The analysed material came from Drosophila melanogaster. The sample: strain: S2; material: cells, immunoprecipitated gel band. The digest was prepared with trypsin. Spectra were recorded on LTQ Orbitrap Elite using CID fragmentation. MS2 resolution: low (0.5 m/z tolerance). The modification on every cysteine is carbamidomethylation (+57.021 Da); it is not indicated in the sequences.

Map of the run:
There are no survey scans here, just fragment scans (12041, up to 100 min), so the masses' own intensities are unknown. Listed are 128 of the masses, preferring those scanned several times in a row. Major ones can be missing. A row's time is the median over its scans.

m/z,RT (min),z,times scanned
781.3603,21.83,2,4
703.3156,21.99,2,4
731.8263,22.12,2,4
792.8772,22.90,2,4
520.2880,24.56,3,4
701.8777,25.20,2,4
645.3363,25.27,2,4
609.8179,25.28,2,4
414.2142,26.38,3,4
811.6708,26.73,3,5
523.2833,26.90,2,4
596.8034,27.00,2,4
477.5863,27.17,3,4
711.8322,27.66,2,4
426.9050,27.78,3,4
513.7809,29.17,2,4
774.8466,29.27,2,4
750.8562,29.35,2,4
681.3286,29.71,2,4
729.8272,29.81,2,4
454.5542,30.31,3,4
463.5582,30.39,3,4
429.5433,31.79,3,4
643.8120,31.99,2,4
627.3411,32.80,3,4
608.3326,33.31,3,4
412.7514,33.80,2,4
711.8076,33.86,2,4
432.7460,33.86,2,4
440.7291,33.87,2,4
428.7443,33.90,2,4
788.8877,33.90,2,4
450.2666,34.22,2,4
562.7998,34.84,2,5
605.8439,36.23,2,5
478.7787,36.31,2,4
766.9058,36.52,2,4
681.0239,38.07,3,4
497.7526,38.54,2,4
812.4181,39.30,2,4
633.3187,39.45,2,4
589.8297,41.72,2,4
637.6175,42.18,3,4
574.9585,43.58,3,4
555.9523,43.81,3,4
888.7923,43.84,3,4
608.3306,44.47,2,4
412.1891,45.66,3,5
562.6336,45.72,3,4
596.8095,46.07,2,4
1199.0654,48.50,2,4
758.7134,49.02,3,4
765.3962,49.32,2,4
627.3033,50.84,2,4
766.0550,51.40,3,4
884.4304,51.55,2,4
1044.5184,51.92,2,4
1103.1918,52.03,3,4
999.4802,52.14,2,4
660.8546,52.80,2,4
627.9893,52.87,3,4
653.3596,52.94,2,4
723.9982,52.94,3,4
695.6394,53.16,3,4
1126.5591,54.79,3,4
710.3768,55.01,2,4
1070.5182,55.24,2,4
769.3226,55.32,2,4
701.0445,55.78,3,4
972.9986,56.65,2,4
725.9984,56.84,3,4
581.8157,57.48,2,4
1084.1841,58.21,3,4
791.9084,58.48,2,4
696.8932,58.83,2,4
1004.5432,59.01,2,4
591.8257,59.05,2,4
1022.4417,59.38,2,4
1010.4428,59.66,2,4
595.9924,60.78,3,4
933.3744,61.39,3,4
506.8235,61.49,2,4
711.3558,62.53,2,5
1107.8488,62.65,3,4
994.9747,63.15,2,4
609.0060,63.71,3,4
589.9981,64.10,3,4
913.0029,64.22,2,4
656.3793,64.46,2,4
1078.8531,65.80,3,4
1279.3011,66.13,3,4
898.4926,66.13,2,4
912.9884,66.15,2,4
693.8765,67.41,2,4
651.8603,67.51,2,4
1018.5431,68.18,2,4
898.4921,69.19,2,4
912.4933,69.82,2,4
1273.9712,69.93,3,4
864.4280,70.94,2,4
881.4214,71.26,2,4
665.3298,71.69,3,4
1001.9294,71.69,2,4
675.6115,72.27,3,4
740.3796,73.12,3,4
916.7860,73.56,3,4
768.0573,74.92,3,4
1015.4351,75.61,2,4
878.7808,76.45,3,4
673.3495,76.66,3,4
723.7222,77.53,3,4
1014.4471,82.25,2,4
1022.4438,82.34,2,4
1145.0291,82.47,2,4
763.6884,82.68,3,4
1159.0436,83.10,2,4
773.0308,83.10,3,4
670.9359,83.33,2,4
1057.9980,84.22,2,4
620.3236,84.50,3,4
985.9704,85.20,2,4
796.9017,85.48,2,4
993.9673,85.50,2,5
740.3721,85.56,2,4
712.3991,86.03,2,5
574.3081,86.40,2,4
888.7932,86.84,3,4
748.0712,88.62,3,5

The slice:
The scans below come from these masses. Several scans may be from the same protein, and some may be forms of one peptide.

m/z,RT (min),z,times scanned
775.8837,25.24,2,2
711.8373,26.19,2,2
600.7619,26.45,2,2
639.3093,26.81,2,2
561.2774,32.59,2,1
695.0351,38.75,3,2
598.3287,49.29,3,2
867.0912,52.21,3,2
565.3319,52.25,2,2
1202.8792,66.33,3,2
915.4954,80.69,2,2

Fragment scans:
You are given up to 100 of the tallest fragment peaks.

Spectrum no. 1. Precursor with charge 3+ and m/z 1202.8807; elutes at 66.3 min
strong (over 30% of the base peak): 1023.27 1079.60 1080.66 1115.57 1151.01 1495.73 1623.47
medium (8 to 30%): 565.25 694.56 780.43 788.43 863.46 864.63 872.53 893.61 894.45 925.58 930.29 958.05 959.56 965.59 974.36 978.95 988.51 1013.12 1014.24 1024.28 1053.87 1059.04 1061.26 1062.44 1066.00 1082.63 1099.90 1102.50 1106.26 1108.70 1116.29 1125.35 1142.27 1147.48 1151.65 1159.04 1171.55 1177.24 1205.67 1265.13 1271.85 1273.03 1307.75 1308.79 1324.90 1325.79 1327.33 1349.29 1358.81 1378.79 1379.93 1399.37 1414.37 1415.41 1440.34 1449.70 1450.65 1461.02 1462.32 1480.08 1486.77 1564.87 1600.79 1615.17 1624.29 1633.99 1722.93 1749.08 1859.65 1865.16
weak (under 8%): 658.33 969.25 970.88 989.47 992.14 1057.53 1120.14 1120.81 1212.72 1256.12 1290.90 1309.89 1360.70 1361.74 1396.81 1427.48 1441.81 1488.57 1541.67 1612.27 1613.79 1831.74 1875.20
Rank 1: FSKPGTPEDNFEQEHDDAIAALDSVLSENSSEK (90%)
Protein: Discs large 5, isoform A (Dlg5, Q9VKG8)
Peak assignments: b18++ = 1023.27 | y10 = 1079.60 | y10 M+1 = 1080.66 | b21++ = 1151.01 | y12 = 1307.75 | y17 = 1749.08 | y16 = 1633.99 | y7 = 780.43 | b16++ = 930.29 | b26++ = 1414.37 | y13 M+1 = 1379.93 | y13 = 1378.79 | y8 = 893.61 | y24++ = 1324.90 | b15++ or b24+++ = 872.53 | b9 = 959.56 | b20-H2O++ = 1106.26 | y8 M+1 = 894.45 | y21-H2O++ = 1120.81 | y13-NH3 = 1361.74 | y19-H2O++ = 992.14 | y13-H2O = 1360.70

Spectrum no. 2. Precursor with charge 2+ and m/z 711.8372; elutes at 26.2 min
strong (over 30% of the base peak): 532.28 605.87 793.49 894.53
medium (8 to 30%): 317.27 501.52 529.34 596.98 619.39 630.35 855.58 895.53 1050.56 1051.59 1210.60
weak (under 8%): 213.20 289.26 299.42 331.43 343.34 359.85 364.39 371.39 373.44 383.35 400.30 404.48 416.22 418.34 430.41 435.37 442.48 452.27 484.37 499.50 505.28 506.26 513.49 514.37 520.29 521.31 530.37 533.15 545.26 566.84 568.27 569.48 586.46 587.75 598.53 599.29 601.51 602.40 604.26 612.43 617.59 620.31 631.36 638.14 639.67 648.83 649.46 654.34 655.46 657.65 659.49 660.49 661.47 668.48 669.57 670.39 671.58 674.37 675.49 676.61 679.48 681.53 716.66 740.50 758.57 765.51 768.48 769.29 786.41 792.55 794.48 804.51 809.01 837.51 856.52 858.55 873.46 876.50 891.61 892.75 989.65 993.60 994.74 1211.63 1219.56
Rank 1: LVCGVTSSSPACGK (99%)
Protein: Discs large 5, isoform A (Dlg5, Q9VKG8)
Peak assignments: y9 = 894.53 | y12++ = 605.87 | y8 = 793.49 | y5 = 532.28 | y6 = 619.39 | y9 M+1 = 895.53 | y11 = 1050.56 | y12-H2O++ = 596.98 | b5 = 529.34 | y12 = 1210.60 | y11 M+1 = 1051.59 | a5 = 501.52 | b6 = 630.35 | b4 = 430.41 | y10 = 993.60 | y8 M+1 = 794.48 | b3 = 373.44 | b9 = 891.61 | b8-H2O = 786.41 | y3 = 364.39 | b8 = 804.51 | y10 M+1 = 994.74 | y9-H2O = 876.50 | y12 M+1 = 1211.63 | y6 M+1 = 620.31 | y4 = 435.37 | b9-H2O = 873.46 | y5 M+1 = 533.15 | b9 M+1 = 892.75 | b6-H2O = 612.43 | b12 = 1219.56 | b6 M+1 = 631.36 | b5 M+1 = 530.37

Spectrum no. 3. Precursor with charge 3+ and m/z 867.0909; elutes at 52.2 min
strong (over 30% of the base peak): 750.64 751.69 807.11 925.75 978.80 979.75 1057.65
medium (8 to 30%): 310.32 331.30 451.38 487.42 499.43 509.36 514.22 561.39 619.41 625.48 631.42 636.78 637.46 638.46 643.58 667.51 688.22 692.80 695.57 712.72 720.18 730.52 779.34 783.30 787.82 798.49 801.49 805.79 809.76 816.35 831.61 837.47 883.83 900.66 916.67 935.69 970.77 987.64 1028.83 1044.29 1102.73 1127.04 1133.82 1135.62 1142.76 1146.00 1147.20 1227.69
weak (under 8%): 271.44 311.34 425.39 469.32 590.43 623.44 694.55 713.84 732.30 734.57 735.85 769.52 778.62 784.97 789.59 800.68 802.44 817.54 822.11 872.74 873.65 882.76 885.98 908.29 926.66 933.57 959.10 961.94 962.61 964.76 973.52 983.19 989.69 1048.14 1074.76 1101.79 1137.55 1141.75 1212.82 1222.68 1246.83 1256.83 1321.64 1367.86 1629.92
Rank 1: GVSSGVGVSGISGGNGAN(deam)YDILQAQYK (20%); alternatively GVSSGVGVSGISGGNGANYDILQ(deam)AQYK (10%); alternatively none of these (70%)
Protein: Discs large 5, isoform A (Dlg5, Q9VKG8), if the peptide is right
Peak assignments (top candidate): y6 = 750.64 | y8 = 978.80 | y15++ = 807.11 | b21++ = 925.75 | y6 M+1 = 751.69 | y18++ = 935.69 | y4 = 509.36 | y5 = 637.46 | b8 = 643.58 | b11 = 900.66 | b8-H2O = 625.48 | b12 = 987.64 | b9 = 730.52 | b21-H2O++ = 916.67 | y5-H2O = 619.41 | b6 = 487.42 | y20++ = 1028.83 | y2 = 310.32 | b25++ = 1146.00 | b4 = 331.30 | y21-H2O++ = 1048.14 | b6-H2O = 469.32 | y10 = 1256.83 | y9 = 1141.75 | y12-NH3 = 1367.86 | y14++ = 778.62 | b14 = 1101.79

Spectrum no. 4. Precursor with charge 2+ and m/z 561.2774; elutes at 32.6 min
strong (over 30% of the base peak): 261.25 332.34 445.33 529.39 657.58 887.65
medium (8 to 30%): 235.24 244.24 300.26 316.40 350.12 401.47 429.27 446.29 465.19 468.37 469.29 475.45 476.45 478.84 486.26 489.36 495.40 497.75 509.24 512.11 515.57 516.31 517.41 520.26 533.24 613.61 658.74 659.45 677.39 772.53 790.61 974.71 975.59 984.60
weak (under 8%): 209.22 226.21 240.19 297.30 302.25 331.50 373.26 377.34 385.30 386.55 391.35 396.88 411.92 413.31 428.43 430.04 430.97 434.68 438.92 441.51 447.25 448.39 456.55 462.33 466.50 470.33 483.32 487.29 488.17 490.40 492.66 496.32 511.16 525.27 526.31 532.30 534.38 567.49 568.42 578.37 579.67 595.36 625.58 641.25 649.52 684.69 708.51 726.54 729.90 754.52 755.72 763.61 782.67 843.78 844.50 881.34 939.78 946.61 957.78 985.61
Rank 1: M(ox)SDDLVLANK (99%)
Protein: Discs large 5, isoform A (Dlg5, Q9VKG8)
Peak assignments: y4 = 445.33 | y3 = 332.34 | y2 = 261.25 | y6 = 657.58 | y8 = 887.65 | y7 = 772.53 | b6 = 677.39 | b6-H2O = 659.45 | b7 = 790.61 | b4 = 465.19 | y9 = 974.71 | b3 = 350.12 | y6 M+1 = 658.74 | y4 M+1 = 446.29 | y2-NH3 = 244.24 | b2 = 235.24 | y7-H2O = 754.52 | b5 = 578.37

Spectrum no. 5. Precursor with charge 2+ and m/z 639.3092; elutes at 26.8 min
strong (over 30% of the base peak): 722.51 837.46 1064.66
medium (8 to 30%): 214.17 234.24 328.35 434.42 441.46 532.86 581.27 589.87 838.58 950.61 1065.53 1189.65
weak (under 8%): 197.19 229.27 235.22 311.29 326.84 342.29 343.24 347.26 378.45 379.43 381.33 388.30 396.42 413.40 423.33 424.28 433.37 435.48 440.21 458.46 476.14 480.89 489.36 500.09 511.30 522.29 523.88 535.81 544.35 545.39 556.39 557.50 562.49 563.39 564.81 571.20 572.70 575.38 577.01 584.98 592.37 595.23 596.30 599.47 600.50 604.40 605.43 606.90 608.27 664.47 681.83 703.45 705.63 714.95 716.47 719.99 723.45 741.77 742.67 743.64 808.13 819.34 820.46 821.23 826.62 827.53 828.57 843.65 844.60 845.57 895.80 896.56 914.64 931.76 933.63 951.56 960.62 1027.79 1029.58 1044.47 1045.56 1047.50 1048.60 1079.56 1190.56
Rank 1: VNNLDCQSLSK (99%)
Protein: Discs large 5, isoform A (Dlg5, Q9VKG8)
Peak assignments: y7 = 837.46 | y9 = 1064.66 | y6 = 722.51 | y8 = 950.61 | y10++ = 589.87 | y9++ = 532.86 | y7 M+1 = 838.58 | y4 = 434.42 | b3 = 328.35 | b2 = 214.17 | y2 = 234.24 | y9 M+1 = 1065.53 | b4 = 441.46 | y5 = 562.49 | y6 M+1 = 723.45 | b5 = 556.39 | b2-NH3 = 197.19 | y8 M+1 = 951.56 | b3-NH3 = 311.29 | b7 = 844.60 | b7-NH3 = 827.53 | b4-H2O = 423.33 | y7-NH3 = 820.46 | y4 M+1 = 435.48 | a4 = 413.40 | b7-NH3 M+1 = 828.57 | b6 = 716.47 | b7 M+1 = 845.57 | b5 M+1 = 557.50

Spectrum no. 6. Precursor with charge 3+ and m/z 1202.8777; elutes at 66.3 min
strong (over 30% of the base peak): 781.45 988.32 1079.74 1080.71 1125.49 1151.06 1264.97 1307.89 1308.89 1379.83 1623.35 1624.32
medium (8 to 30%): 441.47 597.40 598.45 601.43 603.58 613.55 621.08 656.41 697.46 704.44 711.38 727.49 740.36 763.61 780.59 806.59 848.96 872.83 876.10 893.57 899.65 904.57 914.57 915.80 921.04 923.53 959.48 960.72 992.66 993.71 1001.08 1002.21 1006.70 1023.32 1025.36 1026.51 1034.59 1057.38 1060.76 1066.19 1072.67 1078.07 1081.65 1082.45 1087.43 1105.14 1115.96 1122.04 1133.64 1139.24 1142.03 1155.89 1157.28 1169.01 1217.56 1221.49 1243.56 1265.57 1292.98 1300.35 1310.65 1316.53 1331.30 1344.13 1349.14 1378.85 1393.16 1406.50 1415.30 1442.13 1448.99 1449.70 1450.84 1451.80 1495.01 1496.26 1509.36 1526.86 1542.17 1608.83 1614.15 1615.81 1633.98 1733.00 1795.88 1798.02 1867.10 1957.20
Same precursor as scan 1 and at about the same time. The peaks in common include scan 1's b9, b18++, y7, y8, y12, y13 and y16.
Rank 1: FSKPGTPEDNFEQEHDDAIAALDSVLSENSSEK (90%)
Protein: Discs large 5, isoform A (Dlg5, Q9VKG8)
Peak assignments: y10 or b19++ = 1079.74 | y12 = 1307.89 | b23++ = 1264.97 | y8 = 893.57 | b18++ = 1023.32 | y7 = 780.59 | b27-H2O++ = 1448.99 | y9 = 992.66 | b9 = 959.48 | b15++ or b24+++ = 872.83 | y16 = 1633.98 | y9 M+1 = 993.71 | y19++ = 1001.08 | b7-H2O = 697.46 | b6-NH3 = 601.43 | y13 = 1378.85

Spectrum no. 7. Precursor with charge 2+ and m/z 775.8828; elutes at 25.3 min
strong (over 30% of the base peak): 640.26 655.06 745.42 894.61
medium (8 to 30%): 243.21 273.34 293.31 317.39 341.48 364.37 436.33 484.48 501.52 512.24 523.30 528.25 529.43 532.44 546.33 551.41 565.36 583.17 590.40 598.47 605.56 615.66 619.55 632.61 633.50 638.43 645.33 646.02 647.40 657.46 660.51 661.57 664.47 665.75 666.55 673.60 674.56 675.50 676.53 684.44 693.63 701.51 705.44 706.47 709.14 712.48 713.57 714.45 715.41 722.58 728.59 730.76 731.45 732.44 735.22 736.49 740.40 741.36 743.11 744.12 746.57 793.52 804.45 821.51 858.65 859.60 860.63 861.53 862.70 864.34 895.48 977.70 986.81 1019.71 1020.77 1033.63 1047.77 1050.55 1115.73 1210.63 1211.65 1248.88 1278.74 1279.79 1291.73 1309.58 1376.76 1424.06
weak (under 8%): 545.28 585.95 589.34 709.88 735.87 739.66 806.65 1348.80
Against scan 2, this peptide measures about 128.09 Da heavier. Recurring here: scan 2's y3, y5, y6, y8, y9, y11 and y12. Moved by the same mass: scan 2's b3 to 501.52 (b4 here), b5 to 657.46 (b6 here), b9 to 1019.71 (b10 here).
Rank 1: KLVCGVTSSSPACGK (99%)
Protein: Discs large 5, isoform A (Dlg5, Q9VKG8)
Peak assignments: y9 = 894.61 | y5 = 532.44 | y12 = 1210.63 | y8 = 793.52 | y11 = 1050.55 | y7 = 706.47 | y9 M+1 = 895.48 | b10 = 1019.71 | y6 = 619.55 | b6 = 657.46 | y12 M+1 = 1211.65 | b10 M+1 = 1020.77 | b4-NH3 = 484.48 | y3 = 364.37 | b3 = 341.48 | y13-H2O = 1291.73 | b4 = 501.52 | y11-NH3 = 1033.63

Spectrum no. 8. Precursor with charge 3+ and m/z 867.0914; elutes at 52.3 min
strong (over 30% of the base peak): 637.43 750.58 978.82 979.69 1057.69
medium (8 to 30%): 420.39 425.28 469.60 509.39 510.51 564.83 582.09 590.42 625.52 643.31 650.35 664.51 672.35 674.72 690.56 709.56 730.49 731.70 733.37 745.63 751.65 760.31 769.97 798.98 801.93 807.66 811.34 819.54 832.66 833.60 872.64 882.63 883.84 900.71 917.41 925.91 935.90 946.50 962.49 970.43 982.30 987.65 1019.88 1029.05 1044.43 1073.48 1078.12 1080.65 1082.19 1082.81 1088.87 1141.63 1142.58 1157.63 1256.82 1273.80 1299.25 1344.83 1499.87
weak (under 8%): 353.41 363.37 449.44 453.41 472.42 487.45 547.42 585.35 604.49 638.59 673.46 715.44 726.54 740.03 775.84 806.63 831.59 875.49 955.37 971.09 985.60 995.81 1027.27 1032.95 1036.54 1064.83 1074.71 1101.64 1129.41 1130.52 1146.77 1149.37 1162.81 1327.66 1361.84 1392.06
Rank 1: no reliable match

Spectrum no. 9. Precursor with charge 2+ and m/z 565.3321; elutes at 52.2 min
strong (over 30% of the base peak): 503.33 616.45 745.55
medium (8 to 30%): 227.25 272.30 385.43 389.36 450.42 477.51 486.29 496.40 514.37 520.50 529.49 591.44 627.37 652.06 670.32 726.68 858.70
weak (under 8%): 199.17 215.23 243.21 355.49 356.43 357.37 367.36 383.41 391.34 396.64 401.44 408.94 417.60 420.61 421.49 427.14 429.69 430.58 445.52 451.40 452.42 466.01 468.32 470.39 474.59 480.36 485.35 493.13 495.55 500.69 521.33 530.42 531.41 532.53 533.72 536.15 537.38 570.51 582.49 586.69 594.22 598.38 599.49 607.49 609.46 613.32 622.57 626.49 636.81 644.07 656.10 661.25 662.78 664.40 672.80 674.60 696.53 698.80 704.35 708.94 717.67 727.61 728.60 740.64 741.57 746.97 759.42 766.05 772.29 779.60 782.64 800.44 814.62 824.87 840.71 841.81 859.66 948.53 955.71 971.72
Rank 1: SALLELNTLR (99%)
Protein: Discs large 5, isoform A (Dlg5, Q9VKG8)
Peak assignments: y6 = 745.55 | y5 = 616.45 | y4 = 503.33 | y7 = 858.70 | y4-NH3 or y8++ = 486.29 | b3 = 272.30 | y8-H2O++ = 477.51 | b5 = 514.37 | b6 = 627.37 | b4 = 385.43 | y3 = 389.36 | b5-H2O = 496.40 | a4 = 357.37 | y4-H2O = 485.35 | b6-H2O = 609.46 | b4-H2O = 367.36 | y8 = 971.72 | b7 = 741.57 | b9 = 955.71 | y7 M+1 = 859.66

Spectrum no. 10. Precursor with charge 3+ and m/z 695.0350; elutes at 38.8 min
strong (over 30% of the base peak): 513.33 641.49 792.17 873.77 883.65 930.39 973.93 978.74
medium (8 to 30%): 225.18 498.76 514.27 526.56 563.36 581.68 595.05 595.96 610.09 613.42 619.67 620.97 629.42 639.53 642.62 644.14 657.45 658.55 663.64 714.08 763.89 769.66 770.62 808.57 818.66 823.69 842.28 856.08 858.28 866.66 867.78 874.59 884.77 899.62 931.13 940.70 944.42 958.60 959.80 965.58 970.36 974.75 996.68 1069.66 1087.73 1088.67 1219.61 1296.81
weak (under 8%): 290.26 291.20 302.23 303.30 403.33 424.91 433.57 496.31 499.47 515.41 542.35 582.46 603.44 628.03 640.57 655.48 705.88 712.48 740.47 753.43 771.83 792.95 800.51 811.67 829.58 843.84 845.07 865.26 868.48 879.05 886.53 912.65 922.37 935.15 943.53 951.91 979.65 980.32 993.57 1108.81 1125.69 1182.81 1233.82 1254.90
Rank 1: HSLYGVTAEEINQKPIQR (99%)
Protein: Discs large 5, isoform A (Dlg5, Q9VKG8)
Peak assignments: y4 = 513.33 | y17++ = 973.93 | y15++ = 873.77 | y16++ = 930.39 | y14++ = 792.17 | y7 = 883.65 | y8-H2O = 978.74 | y5 = 641.49 | y4 M+1 = 514.27 | y8 = 996.68 | y6 = 769.66 | y9++ = 563.36 | b6 = 657.45 | b10 = 1087.73 | y12++ = 714.08 | y11++ = 663.64 | b2 = 225.18 | b9 = 958.60 | b10 M+1 = 1088.67 | y7 M+1 = 884.77 | a6 = 629.42 | y6 M+1 = 770.62 | y5 M+1 = 642.62 | y10++ = 628.03 | b8 = 829.58 | y10 = 1254.90 | y9 = 1125.69 | b7-H2O = 740.47

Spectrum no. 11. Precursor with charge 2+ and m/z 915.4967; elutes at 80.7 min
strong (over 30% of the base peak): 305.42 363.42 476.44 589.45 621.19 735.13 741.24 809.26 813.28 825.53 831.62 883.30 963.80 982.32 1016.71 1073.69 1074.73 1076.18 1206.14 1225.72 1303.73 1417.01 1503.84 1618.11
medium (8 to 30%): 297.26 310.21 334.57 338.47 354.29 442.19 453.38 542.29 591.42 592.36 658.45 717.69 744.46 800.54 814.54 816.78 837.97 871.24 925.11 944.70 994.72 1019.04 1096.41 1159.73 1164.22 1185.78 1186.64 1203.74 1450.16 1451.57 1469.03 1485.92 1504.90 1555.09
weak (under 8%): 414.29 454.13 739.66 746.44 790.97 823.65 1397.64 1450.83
Rank 1: NVLSLTEELNQLLSEK (99%)
Protein: Discs large 5, isoform A (Dlg5, Q9VKG8)
Peak assignments: y4 = 476.44 | y7 = 831.62 | y11 = 1303.73 | y3 = 363.42 | y5 = 589.45 | y13 = 1503.84 | y9 = 1073.69 | y9 M+1 = 1074.73 | y12 = 1417.01 | y14++ = 809.26 | y10-NH3 = 1185.78 | y13-H2O = 1485.92 | y6 = 717.69 | y13 M+1 = 1504.90 | y10-NH3 M+1 = 1186.64 | b3-NH3 = 310.21 | b14 = 1555.09 | y7-NH3 = 814.54 | y8 = 944.70 | b4 = 414.29 | b13-NH3 = 1450.83 | b7-H2O = 739.66

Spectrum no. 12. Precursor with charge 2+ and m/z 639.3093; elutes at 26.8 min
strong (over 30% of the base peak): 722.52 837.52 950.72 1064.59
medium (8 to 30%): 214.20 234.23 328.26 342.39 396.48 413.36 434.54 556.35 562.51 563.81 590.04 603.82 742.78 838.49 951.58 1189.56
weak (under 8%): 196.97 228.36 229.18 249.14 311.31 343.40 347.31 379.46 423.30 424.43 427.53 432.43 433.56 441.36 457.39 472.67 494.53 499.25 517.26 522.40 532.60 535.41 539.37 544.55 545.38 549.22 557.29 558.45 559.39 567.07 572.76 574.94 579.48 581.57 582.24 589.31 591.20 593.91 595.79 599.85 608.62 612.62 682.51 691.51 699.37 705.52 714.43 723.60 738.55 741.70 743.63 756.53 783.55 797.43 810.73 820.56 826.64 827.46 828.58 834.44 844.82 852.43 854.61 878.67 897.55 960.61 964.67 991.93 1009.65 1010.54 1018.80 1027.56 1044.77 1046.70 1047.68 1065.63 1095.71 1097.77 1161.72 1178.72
Same precursor as scan 5 and at about the same time. Recurring here: scan 5's y2, y4, y5, y6, y7, y8, y9 and y10++.
Rank 1: VNNLDCQSLSK (99%)
Protein: Discs large 5, isoform A (Dlg5, Q9VKG8)
Peak assignments: y7 = 837.52 | y6 = 722.52 | y9 = 1064.59 | y8 = 950.72 | b3 = 328.26 | y4 = 434.54 | y7 M+1 = 838.49 | b2 = 214.20 | y10++ = 590.04 | b5 = 556.35 | a4 = 413.36 | y2 = 234.23 | y5 = 562.51 | y8 M+1 = 951.58 | y9 M+1 = 1065.63 | b3-NH3 = 311.31 | y3 = 347.31 | b5 M+1 = 557.29 | y10 = 1178.72 | b7-NH3 = 827.46 | y5-NH3 = 545.38 | b4 = 441.36 | b5-NH3 = 539.37 | y6 M+1 = 723.60 | y9-H2O = 1046.70 | b4-H2O = 423.30 | b9-NH3 = 1027.56 | b6-NH3 = 699.37 | b7-NH3 M+1 = 828.58

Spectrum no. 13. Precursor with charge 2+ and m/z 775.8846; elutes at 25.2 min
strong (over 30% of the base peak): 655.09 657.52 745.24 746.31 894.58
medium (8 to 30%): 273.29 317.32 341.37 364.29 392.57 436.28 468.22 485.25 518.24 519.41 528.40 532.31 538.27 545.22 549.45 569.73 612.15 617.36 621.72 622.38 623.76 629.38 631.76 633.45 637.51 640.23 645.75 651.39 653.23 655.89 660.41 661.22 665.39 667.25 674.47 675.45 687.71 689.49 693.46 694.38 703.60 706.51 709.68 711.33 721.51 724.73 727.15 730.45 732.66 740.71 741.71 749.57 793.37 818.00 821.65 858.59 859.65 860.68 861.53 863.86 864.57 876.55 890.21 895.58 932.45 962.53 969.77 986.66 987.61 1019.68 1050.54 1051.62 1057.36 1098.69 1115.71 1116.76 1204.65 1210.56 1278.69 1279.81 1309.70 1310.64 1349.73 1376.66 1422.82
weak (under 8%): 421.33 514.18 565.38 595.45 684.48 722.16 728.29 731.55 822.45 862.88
Same precursor as scan 7 and at about the same time. The peaks in common include scan 7's b10, y3, y5, y7, y8, y9, y11 and y12.
Rank 1: KLVCGVTSSSPACGK (99%)
Protein: Discs large 5, isoform A (Dlg5, Q9VKG8)
Peak assignments: y13++ = 655.09 | y9 = 894.58 | b6 = 657.52 | y5 = 532.31 | y12 = 1210.56 | y8 = 793.37 | a6 = 629.38 | y11 = 1050.54 | y3 = 364.29 | y7 = 706.51 | y13 = 1309.70 | b10 = 1019.68 | y14 = 1422.82 | y9 M+1 = 895.58 | b3 = 341.37 | b9 = 932.45 | y13 M+1 = 1310.64 | b11-H2O = 1098.69 | y5-H2O = 514.18

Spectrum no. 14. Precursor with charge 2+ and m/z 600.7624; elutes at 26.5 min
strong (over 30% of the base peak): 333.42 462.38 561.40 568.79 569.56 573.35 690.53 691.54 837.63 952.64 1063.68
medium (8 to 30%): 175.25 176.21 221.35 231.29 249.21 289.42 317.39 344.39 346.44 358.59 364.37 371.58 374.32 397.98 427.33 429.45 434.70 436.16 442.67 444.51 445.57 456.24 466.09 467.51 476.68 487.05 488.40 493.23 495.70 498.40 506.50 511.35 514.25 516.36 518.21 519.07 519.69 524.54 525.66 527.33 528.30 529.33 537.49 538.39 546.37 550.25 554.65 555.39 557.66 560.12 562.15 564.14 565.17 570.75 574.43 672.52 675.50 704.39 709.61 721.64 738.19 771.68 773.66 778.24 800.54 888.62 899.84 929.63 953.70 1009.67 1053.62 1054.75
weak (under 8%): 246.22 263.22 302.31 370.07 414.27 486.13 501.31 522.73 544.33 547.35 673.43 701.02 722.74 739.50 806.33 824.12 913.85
Rank 1: FTDM(ox)VEESAR (98%)
Protein: Discs large 5, isoform A (Dlg5, Q9VKG8)
Peak assignments: y6 = 690.53 | y4 = 462.38 | y8 = 952.64 | y7 = 837.63 | y6 M+1 = 691.54 | y3 = 333.42 | b4 = 511.35 | y9 = 1053.62 | y8 M+1 = 953.70 | b3 = 364.37 | b2 = 249.21 | y9 M+1 = 1054.75 | a2 = 221.35 | y6-H2O = 672.52 | b2-H2O = 231.29 | y1 = 175.25 | y2 = 246.22 | b6 = 739.50

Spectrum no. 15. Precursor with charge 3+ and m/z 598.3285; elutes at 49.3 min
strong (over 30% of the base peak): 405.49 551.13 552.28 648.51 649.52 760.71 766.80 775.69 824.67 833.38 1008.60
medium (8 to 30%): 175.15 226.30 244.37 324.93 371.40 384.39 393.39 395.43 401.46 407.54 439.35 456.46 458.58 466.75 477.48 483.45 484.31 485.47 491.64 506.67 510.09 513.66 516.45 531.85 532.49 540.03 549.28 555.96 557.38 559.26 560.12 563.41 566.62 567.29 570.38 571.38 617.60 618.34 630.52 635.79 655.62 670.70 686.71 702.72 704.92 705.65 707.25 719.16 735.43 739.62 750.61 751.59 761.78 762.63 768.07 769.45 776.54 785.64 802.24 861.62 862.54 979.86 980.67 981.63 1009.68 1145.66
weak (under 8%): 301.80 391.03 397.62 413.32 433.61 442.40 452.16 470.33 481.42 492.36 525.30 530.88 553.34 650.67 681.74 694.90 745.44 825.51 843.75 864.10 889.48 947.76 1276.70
Rank 1: KQQVYDVFHPPPLPK (99%)
Protein: Discs large 5, isoform A (Dlg5, Q9VKG8)
Peak assignments: y6 = 648.51 | b13++ = 775.69 | y14++ = 833.38 | b8 = 1008.60 | y5 = 551.13 | y6 M+1 = 649.52 | y6-H2O or b5-NH3 = 630.52 | y11++ = 655.62 | y2 = 244.37 | b9 = 1145.66 | y9++ = 516.45 | y7 = 785.64 | b8 M+1 = 1009.68 | y14+++ = 555.96 | b4 = 484.31 | b12++ = 719.16 | b7 = 861.62 | y12++ = 704.92 | y2-H2O = 226.30 | y8++ = 466.75 | b11++ = 670.70 | y7++ = 393.39 | b6-NH3 = 745.44

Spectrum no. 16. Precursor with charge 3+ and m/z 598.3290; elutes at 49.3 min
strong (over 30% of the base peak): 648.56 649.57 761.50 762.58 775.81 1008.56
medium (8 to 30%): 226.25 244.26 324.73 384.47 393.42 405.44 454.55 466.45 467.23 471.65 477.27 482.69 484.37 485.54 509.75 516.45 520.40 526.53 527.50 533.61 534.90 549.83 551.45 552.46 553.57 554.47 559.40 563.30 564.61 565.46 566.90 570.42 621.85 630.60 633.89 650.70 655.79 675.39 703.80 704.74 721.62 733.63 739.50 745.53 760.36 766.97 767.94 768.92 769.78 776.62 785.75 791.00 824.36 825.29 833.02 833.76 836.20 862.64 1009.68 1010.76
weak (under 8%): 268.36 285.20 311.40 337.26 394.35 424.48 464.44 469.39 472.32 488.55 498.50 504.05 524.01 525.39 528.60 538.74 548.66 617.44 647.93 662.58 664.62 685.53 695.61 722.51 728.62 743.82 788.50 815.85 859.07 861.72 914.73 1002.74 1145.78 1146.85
Same precursor as scan 15 and at about the same time. Recurring here: that scan's b9, b13++, y2, y5, y6, y7++, y9++ and y14++.
Rank 1: KQQVYDVFHPPPLPK (99%)
Protein: Discs large 5, isoform A (Dlg5, Q9VKG8)
Peak assignments: y6 = 648.56 | b13++ = 775.81 | b6 = 762.58 | b8 = 1008.56 | y9++ = 516.45 | b8 M+1 = 1009.68 | y5 = 551.45 | y2 = 244.26 | y7++ = 393.42 | b4 = 484.37 | y14++ = 833.02 | y2-H2O = 226.25 | b10++ = 621.85 | y10 = 1146.85 | b9 = 1145.78

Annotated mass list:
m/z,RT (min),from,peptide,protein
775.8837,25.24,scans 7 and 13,KLVCGVTSSSPACGK,Dlg5
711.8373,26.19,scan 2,LVCGVTSSSPACGK,Dlg5
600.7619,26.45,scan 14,FTDM(ox)VEESAR,Dlg5
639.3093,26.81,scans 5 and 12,VNNLDCQSLSK,Dlg5
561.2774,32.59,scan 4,M(ox)SDDLVLANK,Dlg5
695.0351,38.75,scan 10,HSLYGVTAEEINQKPIQR,Dlg5
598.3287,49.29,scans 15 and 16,KQQVYDVFHPPPLPK,Dlg5
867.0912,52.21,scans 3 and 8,GVSSGVGVSGISGGNGAN(deam)YDILQAQYK (only a guess),"Dlg5, if the peptide is right"
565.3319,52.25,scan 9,SALLELNTLR,Dlg5
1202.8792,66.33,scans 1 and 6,FSKPGTPEDNFEQEHDDAIAALDSVLSENSSEK,Dlg5
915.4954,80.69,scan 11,NVLSLTEELNQLLSEK,Dlg5

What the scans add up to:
- Scans 1, 2, 4, 5, 6, 7, 9, 10, 11, 12, 13, 14, 15 and 16: 10 peptides of Discs large 5, isoform A (Dlg5, Q9VKG8). These scans cover residues 82-91, 122-131, 230-245, 255-264, 464-478, 488-498, 663-695, 840-857 and 941-955 of its 1916 residues. Scan 3 may belong here too.